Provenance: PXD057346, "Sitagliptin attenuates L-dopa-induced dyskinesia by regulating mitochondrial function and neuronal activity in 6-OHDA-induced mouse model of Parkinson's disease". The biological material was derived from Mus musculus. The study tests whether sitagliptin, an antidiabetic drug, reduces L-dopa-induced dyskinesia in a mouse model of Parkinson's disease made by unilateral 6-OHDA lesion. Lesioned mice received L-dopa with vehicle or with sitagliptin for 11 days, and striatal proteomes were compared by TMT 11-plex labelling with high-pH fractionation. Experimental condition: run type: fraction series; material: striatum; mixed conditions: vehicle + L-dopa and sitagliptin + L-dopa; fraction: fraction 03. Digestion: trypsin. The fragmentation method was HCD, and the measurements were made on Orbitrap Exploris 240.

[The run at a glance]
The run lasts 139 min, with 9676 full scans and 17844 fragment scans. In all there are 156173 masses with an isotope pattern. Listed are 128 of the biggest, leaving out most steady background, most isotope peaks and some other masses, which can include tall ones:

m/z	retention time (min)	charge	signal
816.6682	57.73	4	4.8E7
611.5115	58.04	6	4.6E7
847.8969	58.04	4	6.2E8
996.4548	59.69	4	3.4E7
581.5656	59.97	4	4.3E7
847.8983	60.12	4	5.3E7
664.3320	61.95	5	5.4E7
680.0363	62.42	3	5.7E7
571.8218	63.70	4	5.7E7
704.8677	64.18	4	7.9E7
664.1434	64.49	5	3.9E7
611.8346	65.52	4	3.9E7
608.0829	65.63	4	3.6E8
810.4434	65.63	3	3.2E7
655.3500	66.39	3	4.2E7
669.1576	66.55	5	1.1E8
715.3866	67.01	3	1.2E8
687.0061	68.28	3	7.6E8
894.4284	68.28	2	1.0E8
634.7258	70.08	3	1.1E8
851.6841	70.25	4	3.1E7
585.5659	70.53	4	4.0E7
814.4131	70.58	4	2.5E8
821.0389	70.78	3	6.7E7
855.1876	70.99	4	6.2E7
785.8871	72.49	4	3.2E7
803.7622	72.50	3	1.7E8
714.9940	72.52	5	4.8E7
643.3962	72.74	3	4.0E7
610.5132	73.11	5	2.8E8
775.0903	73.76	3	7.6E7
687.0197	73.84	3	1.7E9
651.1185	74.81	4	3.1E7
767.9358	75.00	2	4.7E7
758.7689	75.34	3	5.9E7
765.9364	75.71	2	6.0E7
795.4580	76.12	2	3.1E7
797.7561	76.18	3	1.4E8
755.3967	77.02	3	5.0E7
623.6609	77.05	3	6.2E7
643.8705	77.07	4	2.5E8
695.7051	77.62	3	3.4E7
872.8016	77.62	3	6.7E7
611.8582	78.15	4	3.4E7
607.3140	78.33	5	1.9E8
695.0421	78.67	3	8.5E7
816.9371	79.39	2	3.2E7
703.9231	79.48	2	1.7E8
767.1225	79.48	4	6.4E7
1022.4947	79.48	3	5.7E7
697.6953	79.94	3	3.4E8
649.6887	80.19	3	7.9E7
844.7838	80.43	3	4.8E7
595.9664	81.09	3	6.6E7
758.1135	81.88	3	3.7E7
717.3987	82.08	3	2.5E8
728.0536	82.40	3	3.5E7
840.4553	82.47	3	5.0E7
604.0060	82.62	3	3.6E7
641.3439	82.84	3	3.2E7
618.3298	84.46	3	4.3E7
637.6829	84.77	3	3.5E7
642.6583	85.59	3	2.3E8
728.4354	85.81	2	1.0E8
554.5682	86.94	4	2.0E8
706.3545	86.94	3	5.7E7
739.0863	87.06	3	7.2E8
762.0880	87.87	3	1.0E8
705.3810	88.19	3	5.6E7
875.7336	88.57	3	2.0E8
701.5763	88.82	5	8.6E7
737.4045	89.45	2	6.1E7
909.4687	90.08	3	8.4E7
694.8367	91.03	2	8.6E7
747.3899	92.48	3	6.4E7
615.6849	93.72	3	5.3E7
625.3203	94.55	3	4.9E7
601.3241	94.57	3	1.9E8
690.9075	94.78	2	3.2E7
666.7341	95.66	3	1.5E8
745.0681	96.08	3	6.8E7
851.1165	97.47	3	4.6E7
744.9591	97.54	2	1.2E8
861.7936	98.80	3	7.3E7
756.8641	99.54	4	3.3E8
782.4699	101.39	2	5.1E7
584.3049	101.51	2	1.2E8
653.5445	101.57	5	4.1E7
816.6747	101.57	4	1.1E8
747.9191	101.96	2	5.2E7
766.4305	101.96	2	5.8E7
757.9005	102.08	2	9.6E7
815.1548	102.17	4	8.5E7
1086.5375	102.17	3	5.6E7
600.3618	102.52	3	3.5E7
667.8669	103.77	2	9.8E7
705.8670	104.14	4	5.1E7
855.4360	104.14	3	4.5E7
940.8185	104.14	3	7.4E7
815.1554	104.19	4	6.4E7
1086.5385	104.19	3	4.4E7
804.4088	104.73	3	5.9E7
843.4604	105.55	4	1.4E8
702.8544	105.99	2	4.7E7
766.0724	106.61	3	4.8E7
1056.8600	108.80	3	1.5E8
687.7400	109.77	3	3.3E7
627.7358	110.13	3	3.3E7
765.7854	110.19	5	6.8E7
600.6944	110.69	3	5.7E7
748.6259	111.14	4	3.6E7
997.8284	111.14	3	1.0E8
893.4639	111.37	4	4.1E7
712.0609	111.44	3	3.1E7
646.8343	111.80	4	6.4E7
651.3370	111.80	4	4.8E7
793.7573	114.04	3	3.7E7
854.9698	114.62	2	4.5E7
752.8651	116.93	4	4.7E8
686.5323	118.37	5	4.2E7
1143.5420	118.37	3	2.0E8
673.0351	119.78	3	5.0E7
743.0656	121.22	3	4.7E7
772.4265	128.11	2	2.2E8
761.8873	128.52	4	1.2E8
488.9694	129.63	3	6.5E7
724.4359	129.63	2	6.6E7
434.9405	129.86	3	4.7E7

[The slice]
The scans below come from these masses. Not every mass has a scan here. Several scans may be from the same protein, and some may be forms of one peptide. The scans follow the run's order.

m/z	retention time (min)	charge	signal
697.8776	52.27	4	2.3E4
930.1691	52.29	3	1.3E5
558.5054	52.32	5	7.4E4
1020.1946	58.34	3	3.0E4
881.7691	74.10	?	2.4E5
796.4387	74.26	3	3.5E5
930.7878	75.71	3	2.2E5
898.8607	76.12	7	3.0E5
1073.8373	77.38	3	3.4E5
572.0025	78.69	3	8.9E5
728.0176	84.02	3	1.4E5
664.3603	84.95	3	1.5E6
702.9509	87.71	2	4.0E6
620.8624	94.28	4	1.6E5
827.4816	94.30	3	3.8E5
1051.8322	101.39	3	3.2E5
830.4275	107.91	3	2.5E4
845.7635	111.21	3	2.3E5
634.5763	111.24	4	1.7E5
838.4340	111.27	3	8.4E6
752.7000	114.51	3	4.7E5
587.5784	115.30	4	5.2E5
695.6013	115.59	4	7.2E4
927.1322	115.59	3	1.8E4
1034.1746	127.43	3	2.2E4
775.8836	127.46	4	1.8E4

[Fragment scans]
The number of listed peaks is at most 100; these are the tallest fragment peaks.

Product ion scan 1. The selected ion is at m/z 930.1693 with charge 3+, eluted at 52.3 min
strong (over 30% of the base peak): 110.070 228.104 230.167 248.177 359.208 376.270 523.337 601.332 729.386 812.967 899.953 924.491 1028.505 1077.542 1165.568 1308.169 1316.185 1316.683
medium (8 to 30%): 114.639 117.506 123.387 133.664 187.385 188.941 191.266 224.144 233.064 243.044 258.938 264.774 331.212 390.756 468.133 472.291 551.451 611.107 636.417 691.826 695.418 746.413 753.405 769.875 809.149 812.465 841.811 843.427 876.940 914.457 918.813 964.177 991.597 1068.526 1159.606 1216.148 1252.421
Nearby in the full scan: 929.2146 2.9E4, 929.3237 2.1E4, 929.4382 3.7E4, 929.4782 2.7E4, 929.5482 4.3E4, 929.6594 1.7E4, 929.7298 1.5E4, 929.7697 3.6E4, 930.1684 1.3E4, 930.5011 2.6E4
Proposed peptides:
- (+229.16)-ELEQNANHPHRIEIQNIFK(+229.16)	confident, 99%
From: BAG family molecular chaperone regulator 5 (Bag5, Q8CI32)
Peak identities:
110.070: immonium H
230.167: tag ion
331.212: a(1)
359.208: b(1)
376.270: y(1)
472.291: b(2)
523.337: y(2)
601.332: b(3)
636.417: y(3)
691.826: b(10)-NH3++
695.418: y(9)++
729.386: b(4)
769.875: b(11)-NH3++
812.465: y(11)++
812.967: y(11)++ isotope
843.427: b(5)
914.457: b(6)
924.491: parent-NH3+++
991.597: y(6)
1028.505: b(7)
1068.526: b(16)-NH3++
1165.568: b(8)

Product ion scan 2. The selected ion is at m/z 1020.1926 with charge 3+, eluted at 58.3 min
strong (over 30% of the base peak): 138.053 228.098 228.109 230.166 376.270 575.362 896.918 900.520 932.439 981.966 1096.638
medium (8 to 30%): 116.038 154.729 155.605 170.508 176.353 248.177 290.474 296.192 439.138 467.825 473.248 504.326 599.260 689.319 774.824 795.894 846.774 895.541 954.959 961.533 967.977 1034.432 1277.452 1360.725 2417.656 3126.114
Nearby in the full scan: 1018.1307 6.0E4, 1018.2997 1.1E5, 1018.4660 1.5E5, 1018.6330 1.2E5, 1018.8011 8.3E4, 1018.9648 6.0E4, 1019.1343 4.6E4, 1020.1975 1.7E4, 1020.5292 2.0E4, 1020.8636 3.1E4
Proposed peptides:
- (+229.16)-QDTDTEDAQK(+229.16)SDAVPVPEVAQK(+229.16)	confident, 99%
From: Neurabin-1 (Ppp1r9a, H3BJD6)
Peak identities:
230.166: tag ion
296.192: internal VPV
376.270: y(1)
473.248: b(2)
504.326: y(2)
575.362: y(3)
689.319: b(4)
795.894: b(10)++
896.918: b(12)++
900.520: y(6)
932.439: b(13)++
981.966: b(14)++
1034.432: b(7)
1096.638: y(8)

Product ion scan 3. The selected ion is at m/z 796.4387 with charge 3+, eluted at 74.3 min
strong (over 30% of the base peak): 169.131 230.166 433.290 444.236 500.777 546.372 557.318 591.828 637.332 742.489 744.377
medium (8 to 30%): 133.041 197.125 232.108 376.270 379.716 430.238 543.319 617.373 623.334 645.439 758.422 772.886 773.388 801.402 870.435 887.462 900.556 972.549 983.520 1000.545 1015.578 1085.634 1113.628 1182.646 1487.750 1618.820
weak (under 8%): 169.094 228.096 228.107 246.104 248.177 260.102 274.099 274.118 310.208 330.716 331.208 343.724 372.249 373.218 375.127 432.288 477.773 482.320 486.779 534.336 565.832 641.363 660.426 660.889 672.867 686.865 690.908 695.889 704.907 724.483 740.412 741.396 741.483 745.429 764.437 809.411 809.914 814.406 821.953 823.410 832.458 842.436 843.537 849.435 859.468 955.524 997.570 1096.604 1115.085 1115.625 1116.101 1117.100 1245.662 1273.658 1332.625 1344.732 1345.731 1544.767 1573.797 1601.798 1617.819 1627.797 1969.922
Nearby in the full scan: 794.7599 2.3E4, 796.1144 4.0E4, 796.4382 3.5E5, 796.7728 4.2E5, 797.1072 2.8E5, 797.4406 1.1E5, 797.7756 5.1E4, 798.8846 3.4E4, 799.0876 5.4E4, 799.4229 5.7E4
Proposed peptides:
- (+229.16)-LRSGDELIC(+57.02)VDGTPVIGK(+229.16)	confident, 99%
From: Membrane-associated guanylate kinase, WW and PDZ domain-containing protein 1 (Magi1, Q6RHR9)
Peak identities:
133.041: immonium C(cam)
169.131: internal PV-CO
197.125: internal PV
230.166: tag ion
232.108: internal C(+57.02)V-CO
260.102: internal C(+57.02)V
274.099: internal DGT
274.118: internal IC(+57.02)
310.208: internal PVI
375.127: internal C(+57.02)VD
376.270: y(1)
379.716: b(5)++
433.290: y(2)
444.236: b(6)++
482.320: b(2)-NH3
500.777: b(7)++
546.372: y(3)
557.318: b(8)++
637.332: b(9)++
645.439: y(4)
686.865: b(10)++
740.412: b(5)-H2O
741.396: b(5)-NH3
742.489: y(5)
744.377: b(11)++
758.422: b(5)
772.886: b(12)++
773.388: b(12)++ isotope
814.406: b(13)-H2O++
823.410: b(13)++
843.537: y(6)
859.468: a(6)
870.435: b(6)-NH3
887.462: b(6)
900.556: y(7)
972.549: a(7)
983.520: b(7)-NH3
997.570: y(8)-H2O
1000.545: b(7)
1015.578: y(8)
1085.634: a(8)
1096.604: b(8)-NH3
1113.628: b(8)
1245.662: a(9)
1273.658: b(9)
1487.750: b(11)
1544.767: b(12)
1627.797: b(13)-H2O

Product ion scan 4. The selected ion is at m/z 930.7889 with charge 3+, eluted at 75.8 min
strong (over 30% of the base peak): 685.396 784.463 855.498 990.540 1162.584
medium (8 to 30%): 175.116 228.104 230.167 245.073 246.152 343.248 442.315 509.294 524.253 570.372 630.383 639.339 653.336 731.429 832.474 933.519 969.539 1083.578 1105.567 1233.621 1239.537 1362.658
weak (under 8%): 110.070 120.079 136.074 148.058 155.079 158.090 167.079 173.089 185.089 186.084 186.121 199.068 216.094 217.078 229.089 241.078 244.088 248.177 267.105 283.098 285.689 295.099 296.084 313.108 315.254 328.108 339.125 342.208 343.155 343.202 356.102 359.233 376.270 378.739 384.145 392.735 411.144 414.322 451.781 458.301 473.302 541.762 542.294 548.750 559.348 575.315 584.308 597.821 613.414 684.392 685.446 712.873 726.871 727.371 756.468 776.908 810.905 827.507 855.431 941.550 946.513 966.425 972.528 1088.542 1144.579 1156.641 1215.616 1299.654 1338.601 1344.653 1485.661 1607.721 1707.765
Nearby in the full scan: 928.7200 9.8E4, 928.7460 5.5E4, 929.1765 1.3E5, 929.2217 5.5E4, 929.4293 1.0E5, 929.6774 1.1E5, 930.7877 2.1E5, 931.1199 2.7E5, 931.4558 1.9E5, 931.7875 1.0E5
Proposed peptides:
- (+229.16)-TK(+229.16)VDDC(+57.02)QFVC(+57.02)IAQQDYWR	fairly confident, 90%
From: Rap guanine nucleotide exchange factor (GEF) 6 (Rapgef6, Q5NCJ1)
Peak identities:
120.079: immonium F
136.074: immonium Y
158.090: y(1)-NH3
175.116: y(1)
230.167: tag ion
451.781: b(4)++
509.294: b(5)++
524.253: y(3)
653.336: b(7)++
726.871: b(8)++
727.371: b(8)++ isotope
966.425: y(7)
1239.537: y(9)
1338.601: y(10)
1485.661: y(11)

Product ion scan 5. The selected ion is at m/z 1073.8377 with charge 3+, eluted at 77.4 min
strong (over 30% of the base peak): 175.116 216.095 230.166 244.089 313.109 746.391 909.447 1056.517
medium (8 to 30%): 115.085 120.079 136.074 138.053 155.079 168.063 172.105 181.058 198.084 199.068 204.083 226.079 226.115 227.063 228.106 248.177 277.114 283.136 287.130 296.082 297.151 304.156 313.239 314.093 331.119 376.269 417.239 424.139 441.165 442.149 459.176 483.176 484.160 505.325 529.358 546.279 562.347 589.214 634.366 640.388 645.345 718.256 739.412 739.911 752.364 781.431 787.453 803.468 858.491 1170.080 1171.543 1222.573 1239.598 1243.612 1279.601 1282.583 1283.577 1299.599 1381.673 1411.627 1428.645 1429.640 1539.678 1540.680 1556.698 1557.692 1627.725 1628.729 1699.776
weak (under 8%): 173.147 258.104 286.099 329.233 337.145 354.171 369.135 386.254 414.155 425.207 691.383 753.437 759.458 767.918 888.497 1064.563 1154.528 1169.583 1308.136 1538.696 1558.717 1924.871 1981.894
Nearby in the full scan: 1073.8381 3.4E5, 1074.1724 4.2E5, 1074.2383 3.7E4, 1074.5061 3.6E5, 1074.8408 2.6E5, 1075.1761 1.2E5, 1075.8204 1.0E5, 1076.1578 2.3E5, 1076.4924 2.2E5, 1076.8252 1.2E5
Proposed peptides:
- QDSQFEFK(+229.16)GPQAAQEQDFYTVELER	confident, 99%
From: Membrane-associated guanylate kinase, WW and PDZ domain-containing protein 1 (Magi1, Q6RHR9)
Peak identities:
120.079: immonium F
136.074: immonium Y
155.079: internal GP
175.116: y(1)
216.095: a(2)
226.079: b(2)-H2O
226.115: internal PQ
227.063: b(2)-NH3
230.166: tag ion
244.089: b(2)
258.104: internal QE
277.114: internal FE
283.136: internal GPQ
287.130: y(2)-NH3
297.151: internal PQA
304.156: y(2)
313.109: b(3)-H2O
314.093: b(3)-NH3
331.119: b(3)
354.171: internal GPQA
417.239: y(3)
441.165: b(4)-H2O
442.149: b(4)-NH3
459.176: b(4)
505.325: internal FK(+229.16)
546.279: y(4)
562.347: internal FK(+229.16)G
589.214: b(5)-NH3
634.366: internal EFK(+229.16)
640.388: internal K(+229.16)GPQ
645.345: y(5)
691.383: internal EFK(+229.16)G
718.256: b(6)-NH3
746.391: y(6)
752.364: b(11)-H2O++
781.431: internal FEFK(+229.16)
909.447: y(7)
1056.517: y(8)
1154.528: y(9)-NH3
1169.583: y(18)++
1170.080: y(18)++ isotope
1171.543: y(9)
1222.573: b(8)-NH3
1239.598: b(8)
1279.601: b(9)-NH3
1282.583: y(10)-NH3
1283.577: y(10)-NH3 isotope
1299.599: y(10)
1428.645: y(11)
1429.640: y(11) isotope
1538.696: y(12)-H2O
1539.678: y(12)-NH3
1540.680: y(12)-NH3 isotope
1556.698: y(12)
1557.692: y(12) isotope
1627.725: y(13)
1628.729: y(13) isotope

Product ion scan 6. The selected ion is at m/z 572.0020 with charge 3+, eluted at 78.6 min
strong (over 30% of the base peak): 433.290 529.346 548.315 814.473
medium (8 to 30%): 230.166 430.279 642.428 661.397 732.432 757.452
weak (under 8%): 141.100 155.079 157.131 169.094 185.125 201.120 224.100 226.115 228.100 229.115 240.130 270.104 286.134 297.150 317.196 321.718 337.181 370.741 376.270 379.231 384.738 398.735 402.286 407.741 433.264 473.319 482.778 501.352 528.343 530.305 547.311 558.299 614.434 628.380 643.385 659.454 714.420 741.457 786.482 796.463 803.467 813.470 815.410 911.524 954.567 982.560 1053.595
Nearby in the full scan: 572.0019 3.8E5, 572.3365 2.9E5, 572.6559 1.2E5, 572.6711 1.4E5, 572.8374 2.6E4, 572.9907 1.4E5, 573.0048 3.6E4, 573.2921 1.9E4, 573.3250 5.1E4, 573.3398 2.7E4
Proposed peptides:
- (+229.16)-SLVLDGPAALDGK(+229.16)	confident, 99%
From: Membrane-associated guanylate kinase, WW and PDZ domain-containing protein 1 (Magi1, Q6RHR9)
Peak identities:
141.100: internal PA-CO
155.079: internal GP
157.131: internal AL-CO
169.094: internal PA
185.125: internal AL
201.120: internal LD-CO
226.115: internal GPA
229.115: internal LD
230.166: tag ion
240.130: internal PAA
270.104: internal DGP
286.134: internal LDG
297.150: internal GPAA
317.196: b(1)
376.270: y(1)
402.286: a(2)
430.279: b(2)
433.290: y(2)
501.352: a(3)
529.346: b(3)
530.305: y(3)-H2O
548.315: y(3)
614.434: a(4)
642.428: b(4)
643.385: y(4)-H2O
661.397: y(4)
714.420: y(5)-H2O
732.432: y(5)
757.452: b(5)
786.482: a(6)
796.463: b(6)-H2O
803.467: y(6)
814.473: b(6)
911.524: b(7)
954.567: a(8)
982.560: b(8)
1053.595: b(9)

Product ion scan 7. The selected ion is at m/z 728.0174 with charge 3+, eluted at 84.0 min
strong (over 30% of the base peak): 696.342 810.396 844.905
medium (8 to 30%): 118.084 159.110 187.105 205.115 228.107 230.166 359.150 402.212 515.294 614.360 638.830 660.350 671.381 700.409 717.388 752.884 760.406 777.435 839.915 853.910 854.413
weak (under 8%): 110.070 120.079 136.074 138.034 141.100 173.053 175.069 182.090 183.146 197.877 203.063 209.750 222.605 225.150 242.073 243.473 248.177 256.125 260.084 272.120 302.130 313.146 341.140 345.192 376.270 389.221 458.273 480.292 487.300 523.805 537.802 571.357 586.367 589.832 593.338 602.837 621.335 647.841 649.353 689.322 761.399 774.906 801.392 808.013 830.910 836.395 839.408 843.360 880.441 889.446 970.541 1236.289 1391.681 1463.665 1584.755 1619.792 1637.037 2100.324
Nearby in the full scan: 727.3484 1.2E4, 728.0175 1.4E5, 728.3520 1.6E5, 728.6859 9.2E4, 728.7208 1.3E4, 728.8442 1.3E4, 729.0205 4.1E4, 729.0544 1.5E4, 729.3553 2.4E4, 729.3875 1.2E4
Proposed peptides:
- (+229.16)-DLYRPLSSDDLDSVGDSV	confident, 99%
From: Isoform 2 of Serine/threonine-protein kinase DCLK1 (Dclk1, Q9JLM8-2)
Peak identities:
118.084: y(1)
136.074: immonium Y
173.053: internal GD
175.069: internal SS
187.105: y(2)-H2O
203.063: internal SD
205.115: y(2)
230.166: tag ion
242.073: internal GDS-H2O
260.084: internal GDS
272.120: internal VGD
302.130: y(3)-H2O
345.192: b(1)
359.150: y(4)-H2O
389.221: b(4)++
458.273: b(2)
537.802: b(7)++
593.338: a(3)
621.335: b(3)
638.830: b(9)++
696.342: b(10)++
752.884: b(11)++
760.406: b(4)-NH3
777.435: b(4)
801.392: b(12)-H2O++
810.396: b(12)++
844.905: b(13)-H2O++
853.910: b(13)++
854.413: b(13)++ isotope
970.541: b(6)-NH3
1391.681: b(10)
1619.792: b(12)

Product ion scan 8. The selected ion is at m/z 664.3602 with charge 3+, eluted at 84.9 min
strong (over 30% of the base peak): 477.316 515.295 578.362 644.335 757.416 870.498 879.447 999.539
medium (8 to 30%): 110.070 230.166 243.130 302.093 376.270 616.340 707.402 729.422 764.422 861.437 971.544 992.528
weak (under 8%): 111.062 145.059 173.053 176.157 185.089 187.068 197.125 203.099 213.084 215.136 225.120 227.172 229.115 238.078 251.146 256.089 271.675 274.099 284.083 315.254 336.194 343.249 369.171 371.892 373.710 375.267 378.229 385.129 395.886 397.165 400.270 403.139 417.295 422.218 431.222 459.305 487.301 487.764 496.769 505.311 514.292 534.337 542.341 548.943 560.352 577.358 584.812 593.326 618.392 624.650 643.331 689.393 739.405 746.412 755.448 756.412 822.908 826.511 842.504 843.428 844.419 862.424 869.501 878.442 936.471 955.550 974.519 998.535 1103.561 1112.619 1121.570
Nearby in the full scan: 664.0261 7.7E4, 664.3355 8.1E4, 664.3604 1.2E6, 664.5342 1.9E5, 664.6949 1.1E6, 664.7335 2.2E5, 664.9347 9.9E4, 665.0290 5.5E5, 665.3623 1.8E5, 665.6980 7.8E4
Proposed peptides:
- (+229.16)-IGDEILEIN(+0.98)GETTK(+229.16)	confident, 99%
From: Membrane-associated guanylate kinase, WW and PDZ domain-containing protein 1 (Magi1, Q6RHR9)
Peak identities:
145.059: internal GD-CO
173.053: internal GD
185.089: internal TT-H2O
187.068: internal GE
203.099: internal TT
215.136: internal EI-CO
225.120: internal EI-H2O
227.172: internal IL
229.115: internal IN(+0.98)
230.166: tag ion
243.130: internal EI
284.083: internal GDE-H2O
302.093: internal GDE
315.254: a(1)
343.249: b(1)
373.710: y(5)-H2O++
376.270: y(1)
400.270: b(2)
403.139: internal N(+0.98)GET
431.222: y(6)-H2O++
459.305: y(2)-H2O
477.316: y(2)
487.301: a(3)
487.764: y(7)-H2O++
496.769: y(7)++
515.295: b(3)
560.352: y(3)-H2O
578.362: y(3)
616.340: a(4)
644.335: b(4)
689.393: y(4)-H2O
707.402: y(4)
729.422: a(5)
739.405: b(5)-H2O
746.412: y(5)-H2O
757.416: b(5)
764.422: y(5)
842.504: a(6)
861.437: y(6)-H2O
862.424: y(6)-NH3
870.498: b(6)
879.447: y(6)
971.544: a(7)
974.519: y(7)-H2O
992.528: y(7)
999.539: b(7)
1103.561: y(8)-H2O
1112.619: b(8)
1121.570: y(8)

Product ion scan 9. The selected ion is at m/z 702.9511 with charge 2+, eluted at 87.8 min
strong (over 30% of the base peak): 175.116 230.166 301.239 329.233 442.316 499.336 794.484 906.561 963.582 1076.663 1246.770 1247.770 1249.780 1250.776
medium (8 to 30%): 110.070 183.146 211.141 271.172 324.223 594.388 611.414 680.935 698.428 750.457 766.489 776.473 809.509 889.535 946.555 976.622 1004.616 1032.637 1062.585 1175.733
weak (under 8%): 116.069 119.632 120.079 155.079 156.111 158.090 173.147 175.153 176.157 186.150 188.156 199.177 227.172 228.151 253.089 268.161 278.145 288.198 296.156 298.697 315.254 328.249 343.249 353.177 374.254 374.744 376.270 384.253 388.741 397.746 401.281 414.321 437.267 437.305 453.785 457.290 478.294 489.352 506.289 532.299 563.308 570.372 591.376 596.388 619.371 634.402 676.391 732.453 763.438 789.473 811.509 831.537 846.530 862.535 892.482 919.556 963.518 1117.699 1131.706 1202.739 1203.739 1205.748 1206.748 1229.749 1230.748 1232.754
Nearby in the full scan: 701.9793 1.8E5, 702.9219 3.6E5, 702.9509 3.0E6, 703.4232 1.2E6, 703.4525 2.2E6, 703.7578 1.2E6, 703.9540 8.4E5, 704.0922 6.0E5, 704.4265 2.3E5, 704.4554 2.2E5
Proposed peptides:
- (+229.16)-VLGPPTPLILR	confident, 99%
From: Contactin-4 (Cntn4, Q69Z26)
Peak identities:
155.079: internal GP
158.090: y(1)-NH3
175.116: y(1)
183.146: internal PL-CO
199.177: internal LI-CO
211.141: internal PL
227.172: internal LI
230.166: tag ion
268.161: internal LGP
271.172: y(2)-NH3
278.145: internal PPT-H2O
288.198: y(2)
296.156: internal PPT
301.239: a(1)
324.223: internal PLI
329.233: b(1)
353.177: internal GPPT
384.253: y(3)-NH3
401.281: y(3)
414.321: a(2)
437.305: internal PLIL
442.316: b(2)
453.785: y(8)++
499.336: b(3)
506.289: internal PPTPL
594.388: y(5)-NH3
596.388: b(4)
611.414: y(5)
619.371: internal PPTPLI
766.489: a(6)
776.473: b(6)-H2O
794.484: b(6)
809.509: y(7)
889.535: y(8)-NH3
906.561: y(8)
946.555: y(9)-NH3
963.582: y(9)
976.622: a(8)
1004.616: b(8)
1076.663: y(10)
1117.699: b(9)
Looks chimeric with: (+229.16)-NILQLHDLTTGALLK(+229.16), 3+, precursor 703.42. Ions: y(1) 376.270, b(2) 457.290, y(2) 489.352, b(3) 570.372, b(4) 698.428, b(5) 811.509, y(6) 831.537

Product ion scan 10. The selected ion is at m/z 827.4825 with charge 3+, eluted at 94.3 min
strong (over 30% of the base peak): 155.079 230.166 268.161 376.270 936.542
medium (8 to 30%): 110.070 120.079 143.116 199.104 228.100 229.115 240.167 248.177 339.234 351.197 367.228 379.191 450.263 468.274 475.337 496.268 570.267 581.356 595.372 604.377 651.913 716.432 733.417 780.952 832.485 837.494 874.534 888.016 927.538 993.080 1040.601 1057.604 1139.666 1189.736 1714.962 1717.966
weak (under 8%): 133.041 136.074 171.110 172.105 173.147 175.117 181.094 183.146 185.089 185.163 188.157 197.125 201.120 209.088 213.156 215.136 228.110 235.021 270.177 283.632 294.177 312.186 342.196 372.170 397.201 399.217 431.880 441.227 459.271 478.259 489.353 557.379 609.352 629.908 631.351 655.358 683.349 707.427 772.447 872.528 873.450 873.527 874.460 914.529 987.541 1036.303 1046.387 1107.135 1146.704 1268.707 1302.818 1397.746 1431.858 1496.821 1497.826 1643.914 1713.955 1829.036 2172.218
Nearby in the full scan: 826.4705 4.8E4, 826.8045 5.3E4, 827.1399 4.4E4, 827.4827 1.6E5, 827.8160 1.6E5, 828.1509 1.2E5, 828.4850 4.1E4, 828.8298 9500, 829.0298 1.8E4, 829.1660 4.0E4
Proposed peptides:
- PGIVELPTLEELK(+229.16)VEEVK(+229.16)	confident, 99%
From: NADH dehydrogenase [ubiquinone] 1 alpha subcomplex subunit 8 (Ndufa8, Q9DCJ5)
Peak identities:
143.116: internal GI-CO
155.079: b(2)
171.110: internal GI
181.094: internal PT-H2O
185.163: internal IV-CO
197.125: internal TL-H2O
199.104: internal PT
201.120: internal VE-CO
213.156: internal IV
215.136: internal TL
229.115: internal VE
230.166: tag ion
240.167: a(3)
268.161: b(3)
270.177: internal GIV
294.177: y(3)-NH3++
312.186: internal LPT
339.234: a(4)
342.196: internal IVE
367.228: b(4)
372.170: internal LEE
376.270: y(1)
399.217: internal GIVE
441.227: internal ELPT
468.274: a(5)
475.337: y(2)
478.259: b(5)-H2O
496.268: b(5)
570.267: internal PTLEE
581.356: a(6)
595.372: y(6)++
604.377: y(3)
609.352: b(6)
651.913: y(7)++
683.349: internal PTLEEL
707.427: y(8)-H2O++
716.432: y(8)++
733.417: y(4)
772.447: y(9)-NH3++
780.952: y(9)++
832.485: y(5)
837.494: y(10)++
888.016: y(11)++
927.538: y(12)-H2O++
936.542: y(12)++
993.080: y(13)++
1057.604: y(14)++
1107.135: y(15)++
1189.736: y(6)
1302.818: y(7)
1431.858: y(8)

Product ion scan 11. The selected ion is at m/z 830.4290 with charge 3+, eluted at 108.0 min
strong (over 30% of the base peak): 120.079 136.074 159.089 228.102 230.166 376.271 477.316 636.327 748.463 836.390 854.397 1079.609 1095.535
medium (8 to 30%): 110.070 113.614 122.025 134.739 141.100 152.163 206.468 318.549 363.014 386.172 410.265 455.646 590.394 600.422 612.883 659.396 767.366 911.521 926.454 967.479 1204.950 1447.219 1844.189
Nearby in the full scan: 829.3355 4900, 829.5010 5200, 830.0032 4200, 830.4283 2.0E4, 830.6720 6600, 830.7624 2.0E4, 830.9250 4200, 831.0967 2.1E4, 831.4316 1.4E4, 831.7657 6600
Proposed peptides:
- (+229.16)-FQMMSLQWEPAYGTLTK(+229.16)	confident, 99%
From: Rap guanine nucleotide exchange factor (GEF) 6 (Rapgef6, Q5NCJ1)
Peak identities:
120.079: immonium F
136.074: immonium Y
159.089: immonium W
230.166: tag ion
376.271: y(1)
477.316: y(2)
590.394: y(3)
636.327: b(3)
748.463: y(5)
767.366: b(4)
836.390: b(5)-H2O
854.397: b(5)
911.521: y(6)
967.479: b(6)
1079.609: y(8)
1095.535: b(7)

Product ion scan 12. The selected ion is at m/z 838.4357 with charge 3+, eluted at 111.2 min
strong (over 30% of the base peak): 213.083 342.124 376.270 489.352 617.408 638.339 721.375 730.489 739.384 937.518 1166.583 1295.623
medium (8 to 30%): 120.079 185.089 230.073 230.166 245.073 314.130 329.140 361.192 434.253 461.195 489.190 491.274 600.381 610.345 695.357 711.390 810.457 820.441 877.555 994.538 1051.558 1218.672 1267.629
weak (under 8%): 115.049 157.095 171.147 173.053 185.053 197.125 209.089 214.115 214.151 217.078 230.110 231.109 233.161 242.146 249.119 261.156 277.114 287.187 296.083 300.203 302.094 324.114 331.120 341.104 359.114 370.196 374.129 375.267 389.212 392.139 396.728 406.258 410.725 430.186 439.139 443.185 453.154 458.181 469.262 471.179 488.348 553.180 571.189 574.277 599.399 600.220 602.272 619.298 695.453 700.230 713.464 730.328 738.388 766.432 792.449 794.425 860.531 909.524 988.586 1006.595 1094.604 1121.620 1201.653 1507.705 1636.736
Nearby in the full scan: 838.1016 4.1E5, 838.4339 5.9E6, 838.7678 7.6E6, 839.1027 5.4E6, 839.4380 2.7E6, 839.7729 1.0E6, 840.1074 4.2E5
Proposed peptides:
- (+229.16)-GFGFTVVGGDEPDEFLQIK(+229.16)	confident, 99%
From: Membrane-associated guanylate kinase, WW and PDZ domain-containing protein 1 (Magi1, Q6RHR9)
Peak identities:
115.049: internal GG
120.079: immonium F
157.095: internal VG
173.053: internal GD
185.089: internal PD-CO
213.083: internal PD
214.115: internal VGG
214.151: internal LQ-CO
217.078: internal DE-CO
230.073: internal GGD
230.166: tag ion
231.109: internal FT-H2O
233.161: internal FL-CO
242.146: internal LQ
245.073: internal DE
249.119: internal FT
261.156: internal FL
277.114: internal EF
287.187: b(1)
302.094: internal GDE
324.114: internal DEP-H2O
329.140: internal VGGD
342.124: internal DEP
359.114: internal GGDE
374.129: internal DEF-H2O
376.270: y(1)
389.212: internal FLQ
392.139: internal DEF
406.258: a(2)
434.253: b(2)
489.190: internal PDEF
489.352: y(2)
491.274: b(3)
599.399: y(3)-H2O
600.381: y(3)-NH3
602.272: internal PDEFL
610.345: a(4)
617.408: y(3)
638.339: b(4)
711.390: a(5)
713.464: y(4)-NH3
721.375: b(5)-H2O
730.328: internal PDEFLQ
730.489: y(4)
739.384: b(5)
820.441: b(6)-H2O
860.531: y(5)-NH3
877.555: y(5)
909.524: a(7)
937.518: b(7)
988.586: y(6)-H2O
994.538: b(8)
1006.595: y(6)
1051.558: b(9)
1121.620: y(7)
1166.583: b(10)
1201.653: y(8)-NH3
1218.672: y(8)
1267.629: a(11)
1295.623: b(11)
1507.705: b(13)
1636.736: b(14)

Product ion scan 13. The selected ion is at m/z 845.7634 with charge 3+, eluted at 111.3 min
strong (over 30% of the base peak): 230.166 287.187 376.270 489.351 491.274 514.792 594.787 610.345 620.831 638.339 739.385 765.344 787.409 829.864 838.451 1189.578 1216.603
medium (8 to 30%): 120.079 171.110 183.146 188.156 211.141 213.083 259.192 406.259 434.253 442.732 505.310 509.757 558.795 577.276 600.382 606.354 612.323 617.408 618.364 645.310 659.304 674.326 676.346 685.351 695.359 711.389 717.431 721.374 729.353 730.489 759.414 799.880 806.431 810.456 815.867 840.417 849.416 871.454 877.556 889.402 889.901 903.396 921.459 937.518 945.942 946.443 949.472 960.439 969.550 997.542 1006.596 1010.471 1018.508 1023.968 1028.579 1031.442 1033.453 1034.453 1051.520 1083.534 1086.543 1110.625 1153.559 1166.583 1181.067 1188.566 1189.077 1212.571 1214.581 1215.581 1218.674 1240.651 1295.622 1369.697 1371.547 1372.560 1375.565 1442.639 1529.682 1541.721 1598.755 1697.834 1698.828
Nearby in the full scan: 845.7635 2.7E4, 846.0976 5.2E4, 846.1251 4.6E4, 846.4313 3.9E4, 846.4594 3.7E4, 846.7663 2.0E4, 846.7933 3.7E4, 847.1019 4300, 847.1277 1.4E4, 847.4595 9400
Compared with scan 12, this peptide measures about 21.98 Da heavier. The peaks in common include scan 12's b(10), b(11), y(1), y(2), y(3), y(4), y(5) and y(6). Moved by the same mass: that scan's b(13) to 1529.682, y(8) to 1240.651.
Proposed peptides:
- (+229.16)-GFGFTVVGGDEPDEFLQIK(+229.16) + a sodium ion in place of a proton (+21.982 Da) (site open)	fairly confident, 90%
From: Membrane-associated guanylate kinase, WW and PDZ domain-containing protein 1 (Magi1, Q6RHR9)
Peak identities:
120.079: immonium F
230.166: tag ion
259.192: a(1)
287.187: b(1)
376.270: y(1)
406.259: a(2)
434.253: b(2)
489.351: y(2)
491.274: b(3)
600.382: y(3)-NH3
610.345: a(4)
612.323: y(8)-NH3++
617.408: y(3)
620.831: y(8)++
638.339: b(4)
676.346: y(9)-H2O++
685.351: y(9)++
711.389: a(5)
721.374: b(5)-H2O
730.489: y(4)
739.385: b(5)
799.880: y(12)++
810.456: a(6)
838.451: b(6)
840.417: y(13)-H2O++
849.416: y(13)++
877.556: y(5)
937.518: b(7)
949.472: y(15)++
1006.596: y(6)
1051.520: y(17)++
1166.583: b(10)
1240.651: y(8)
1295.622: b(11)
1369.697: y(9)
1529.682: b(13)
1598.755: y(12)
1697.834: y(13)
1698.828: y(13) isotope

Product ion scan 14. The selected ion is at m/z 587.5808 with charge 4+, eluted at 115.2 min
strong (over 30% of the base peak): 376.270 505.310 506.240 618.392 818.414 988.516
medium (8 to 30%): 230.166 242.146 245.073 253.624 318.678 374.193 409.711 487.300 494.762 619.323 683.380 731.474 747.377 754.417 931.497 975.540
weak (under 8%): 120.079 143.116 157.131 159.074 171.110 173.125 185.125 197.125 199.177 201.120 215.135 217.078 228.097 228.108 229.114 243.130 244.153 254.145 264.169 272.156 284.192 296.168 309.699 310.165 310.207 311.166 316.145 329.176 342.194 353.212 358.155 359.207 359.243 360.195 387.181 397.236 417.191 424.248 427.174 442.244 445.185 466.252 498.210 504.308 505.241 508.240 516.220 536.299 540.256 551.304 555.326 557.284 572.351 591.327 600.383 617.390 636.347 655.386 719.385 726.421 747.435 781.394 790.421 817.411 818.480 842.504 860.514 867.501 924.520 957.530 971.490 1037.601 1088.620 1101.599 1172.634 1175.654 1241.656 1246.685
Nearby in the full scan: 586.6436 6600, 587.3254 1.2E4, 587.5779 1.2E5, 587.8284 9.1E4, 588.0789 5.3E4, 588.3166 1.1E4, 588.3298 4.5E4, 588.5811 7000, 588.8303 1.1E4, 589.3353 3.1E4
Proposed peptides:
- (+229.16)-EM(+15.99)LQALGLASIDELIEK(+229.16)	fairly confident, 90%
From: Glycine dehydrogenase (decarboxylating), mitochondrial (Gldc, Q91W43)
Peak identities:
143.116: internal LG-CO
157.131: internal AL-CO
159.074: internal AS
171.110: internal LG
173.125: internal SI-CO
185.125: internal AL
201.120: internal SI
215.135: internal EL-CO
217.078: internal DE-CO
229.114: internal ID
230.166: tag ion
242.146: internal LQ
243.130: internal EL
244.153: y(2)-H2O++
245.073: internal DE
254.145: internal LAS-H2O
272.156: internal LAS
284.192: internal LGL
309.699: y(3)++
316.145: internal SID
329.176: internal GLAS
358.155: internal IDE
359.207: b(1)
359.243: y(1)-NH3
376.270: y(1)
387.181: internal ASID
442.244: b(2)-CH4SO
445.185: internal SIDE
487.300: y(2)-H2O
505.310: y(2)
506.240: b(2)
536.299: y(7)-NH3++
555.326: b(3)-CH4SO
591.327: a(3)
600.383: y(3)-H2O
618.392: y(3)
619.323: b(3)
683.380: b(4)-CH4SO
719.385: a(4)
731.474: y(4)
747.377: b(4)
754.417: b(5)-CH4SO
790.421: a(5)
818.414: b(5)
842.504: y(5)-H2O
860.514: y(5)
867.501: b(6)-CH4SO
924.520: b(7)-CH4SO
931.497: b(6)
957.530: y(6)-H2O
971.490: b(7)-NH3
975.540: y(6)
988.516: b(7)
1037.601: b(8)-CH4SO
1088.620: y(7)
1101.599: b(8)
1172.634: b(9)
1175.654: y(8)
1241.656: b(10)-H2O
1246.685: y(9)

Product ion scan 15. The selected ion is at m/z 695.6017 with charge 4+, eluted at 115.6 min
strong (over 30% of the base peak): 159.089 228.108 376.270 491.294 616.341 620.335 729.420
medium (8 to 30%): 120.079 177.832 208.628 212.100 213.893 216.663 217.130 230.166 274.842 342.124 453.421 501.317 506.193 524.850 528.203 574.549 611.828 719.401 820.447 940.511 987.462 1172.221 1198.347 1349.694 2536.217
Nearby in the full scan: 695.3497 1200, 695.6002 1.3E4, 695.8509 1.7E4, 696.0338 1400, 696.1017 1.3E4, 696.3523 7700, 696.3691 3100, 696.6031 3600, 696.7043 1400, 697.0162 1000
Proposed peptides:
- (+229.16)-SLADLPNFTPFPDEWTVEDK(+229.16)	fairly confident, 90%
From: REST corepressor 1 (Rcor1, Q8CFE3) (or a close relative)
Peak identities:
120.079: immonium F
159.089: immonium W
212.100: internal PN
230.166: tag ion
342.124: internal PDE
376.270: y(1)
491.294: y(2)
501.317: b(3)
528.203: internal PDEW
616.341: b(4)
620.335: y(3)
719.401: y(4)
729.420: b(5)
820.447: y(5)
940.511: b(7)

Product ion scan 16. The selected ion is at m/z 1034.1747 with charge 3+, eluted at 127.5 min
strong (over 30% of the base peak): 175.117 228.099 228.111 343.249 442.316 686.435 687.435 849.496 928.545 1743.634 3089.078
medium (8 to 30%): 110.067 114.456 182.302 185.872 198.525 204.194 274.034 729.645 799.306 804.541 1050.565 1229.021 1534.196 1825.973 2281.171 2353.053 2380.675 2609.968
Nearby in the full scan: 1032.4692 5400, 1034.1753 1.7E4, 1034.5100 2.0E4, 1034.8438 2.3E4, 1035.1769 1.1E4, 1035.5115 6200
Proposed peptides:
- (+229.16)-IVPFYSGGNC(+57.02)VTDEFEEGIQDIILR	fairly confident, 90%
From: BAG family molecular chaperone regulator 5 (Bag5, Q8CI32)
Peak identities:
175.117: y(1)
343.249: b(1)
442.316: b(2)
686.435: b(4)
849.496: b(5)
1050.565: b(8)

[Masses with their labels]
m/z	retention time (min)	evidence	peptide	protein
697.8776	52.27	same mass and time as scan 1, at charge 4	(+229.16)-ELEQNANHPHRIEIQNIFK(+229.16)	Bag5
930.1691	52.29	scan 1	(+229.16)-ELEQNANHPHRIEIQNIFK(+229.16)	Bag5
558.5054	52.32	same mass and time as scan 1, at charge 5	(+229.16)-ELEQNANHPHRIEIQNIFK(+229.16)	Bag5
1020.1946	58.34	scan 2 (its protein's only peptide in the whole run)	(+229.16)-QDTDTEDAQK(+229.16)SDAVPVPEVAQK(+229.16)	Ppp1r9a (rests on one peptide)
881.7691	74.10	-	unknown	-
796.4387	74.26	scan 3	(+229.16)-LRSGDELIC(+57.02)VDGTPVIGK(+229.16)	Magi1
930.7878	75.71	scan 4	(+229.16)-TK(+229.16)VDDC(+57.02)QFVC(+57.02)IAQQDYWR	Rapgef6
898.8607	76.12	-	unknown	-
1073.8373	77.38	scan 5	QDSQFEFK(+229.16)GPQAAQEQDFYTVELER	Magi1
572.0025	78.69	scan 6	(+229.16)-SLVLDGPAALDGK(+229.16)	Magi1
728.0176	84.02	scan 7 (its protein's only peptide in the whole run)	(+229.16)-DLYRPLSSDDLDSVGDSV	Dclk1 (rests on one peptide)
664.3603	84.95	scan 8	(+229.16)-IGDEILEIN(+0.98)GETTK(+229.16)	Magi1
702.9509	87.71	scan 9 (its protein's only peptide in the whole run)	(+229.16)-VLGPPTPLILR	Cntn4 (rests on one peptide)
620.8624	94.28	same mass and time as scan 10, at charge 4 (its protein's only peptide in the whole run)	PGIVELPTLEELK(+229.16)VEEVK(+229.16)	Ndufa8 (rests on one peptide)
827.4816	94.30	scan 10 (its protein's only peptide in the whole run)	PGIVELPTLEELK(+229.16)VEEVK(+229.16)	Ndufa8 (rests on one peptide)
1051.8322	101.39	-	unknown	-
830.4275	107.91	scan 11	(+229.16)-FQMMSLQWEPAYGTLTK(+229.16)	Rapgef6
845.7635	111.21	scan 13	(+229.16)-GFGFTVVGGDEPDEFLQIK(+229.16) with a sodium ion in place of a proton (+21.982 Da); the site is not settled	Magi1
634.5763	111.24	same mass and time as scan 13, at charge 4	(+229.16)-GFGFTVVGGDEPDEFLQIK(+229.16), carrying a sodium ion in place of a proton (+21.982 Da) at an undetermined site	Magi1
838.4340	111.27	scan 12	(+229.16)-GFGFTVVGGDEPDEFLQIK(+229.16)	Magi1
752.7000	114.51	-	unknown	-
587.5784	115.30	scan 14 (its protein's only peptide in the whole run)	(+229.16)-EM(+15.99)LQALGLASIDELIEK(+229.16)	Gldc (rests on one peptide)
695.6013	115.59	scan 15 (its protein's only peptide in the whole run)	(+229.16)-SLADLPNFTPFPDEWTVEDK(+229.16)	Rcor1 (or a close relative) (rests on one peptide)
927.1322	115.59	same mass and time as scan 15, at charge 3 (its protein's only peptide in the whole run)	(+229.16)-SLADLPNFTPFPDEWTVEDK(+229.16)	Rcor1 (or a close relative) (rests on one peptide)
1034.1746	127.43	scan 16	(+229.16)-IVPFYSGGNC(+57.02)VTDEFEEGIQDIILR	Bag5
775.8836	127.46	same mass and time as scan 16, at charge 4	(+229.16)-IVPFYSGGNC(+57.02)VTDEFEEGIQDIILR	Bag5

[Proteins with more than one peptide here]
- Scans 1 and 16: 2 peptides of BAG family molecular chaperone regulator 5 (Bag5, Q8CI32). These scans cover residues 81-99 and 109-133 of its 447 residues.
- Scans 3, 5, 6, 8, 12 and 13: 5 peptides of Membrane-associated guanylate kinase, WW and PDZ domain-containing protein 1 (Magi1, Q6RHR9). These scans cover residues 473-504, 874-891, 1113-1137 and 1175-1188 of its 1471 residues.
- Scans 4 and 11: 2 peptides of Rap guanine nucleotide exchange factor (GEF) 6 (Rapgef6, Q5NCJ1). These scans cover residues 361-378 and 1135-1151 of its 1609 residues.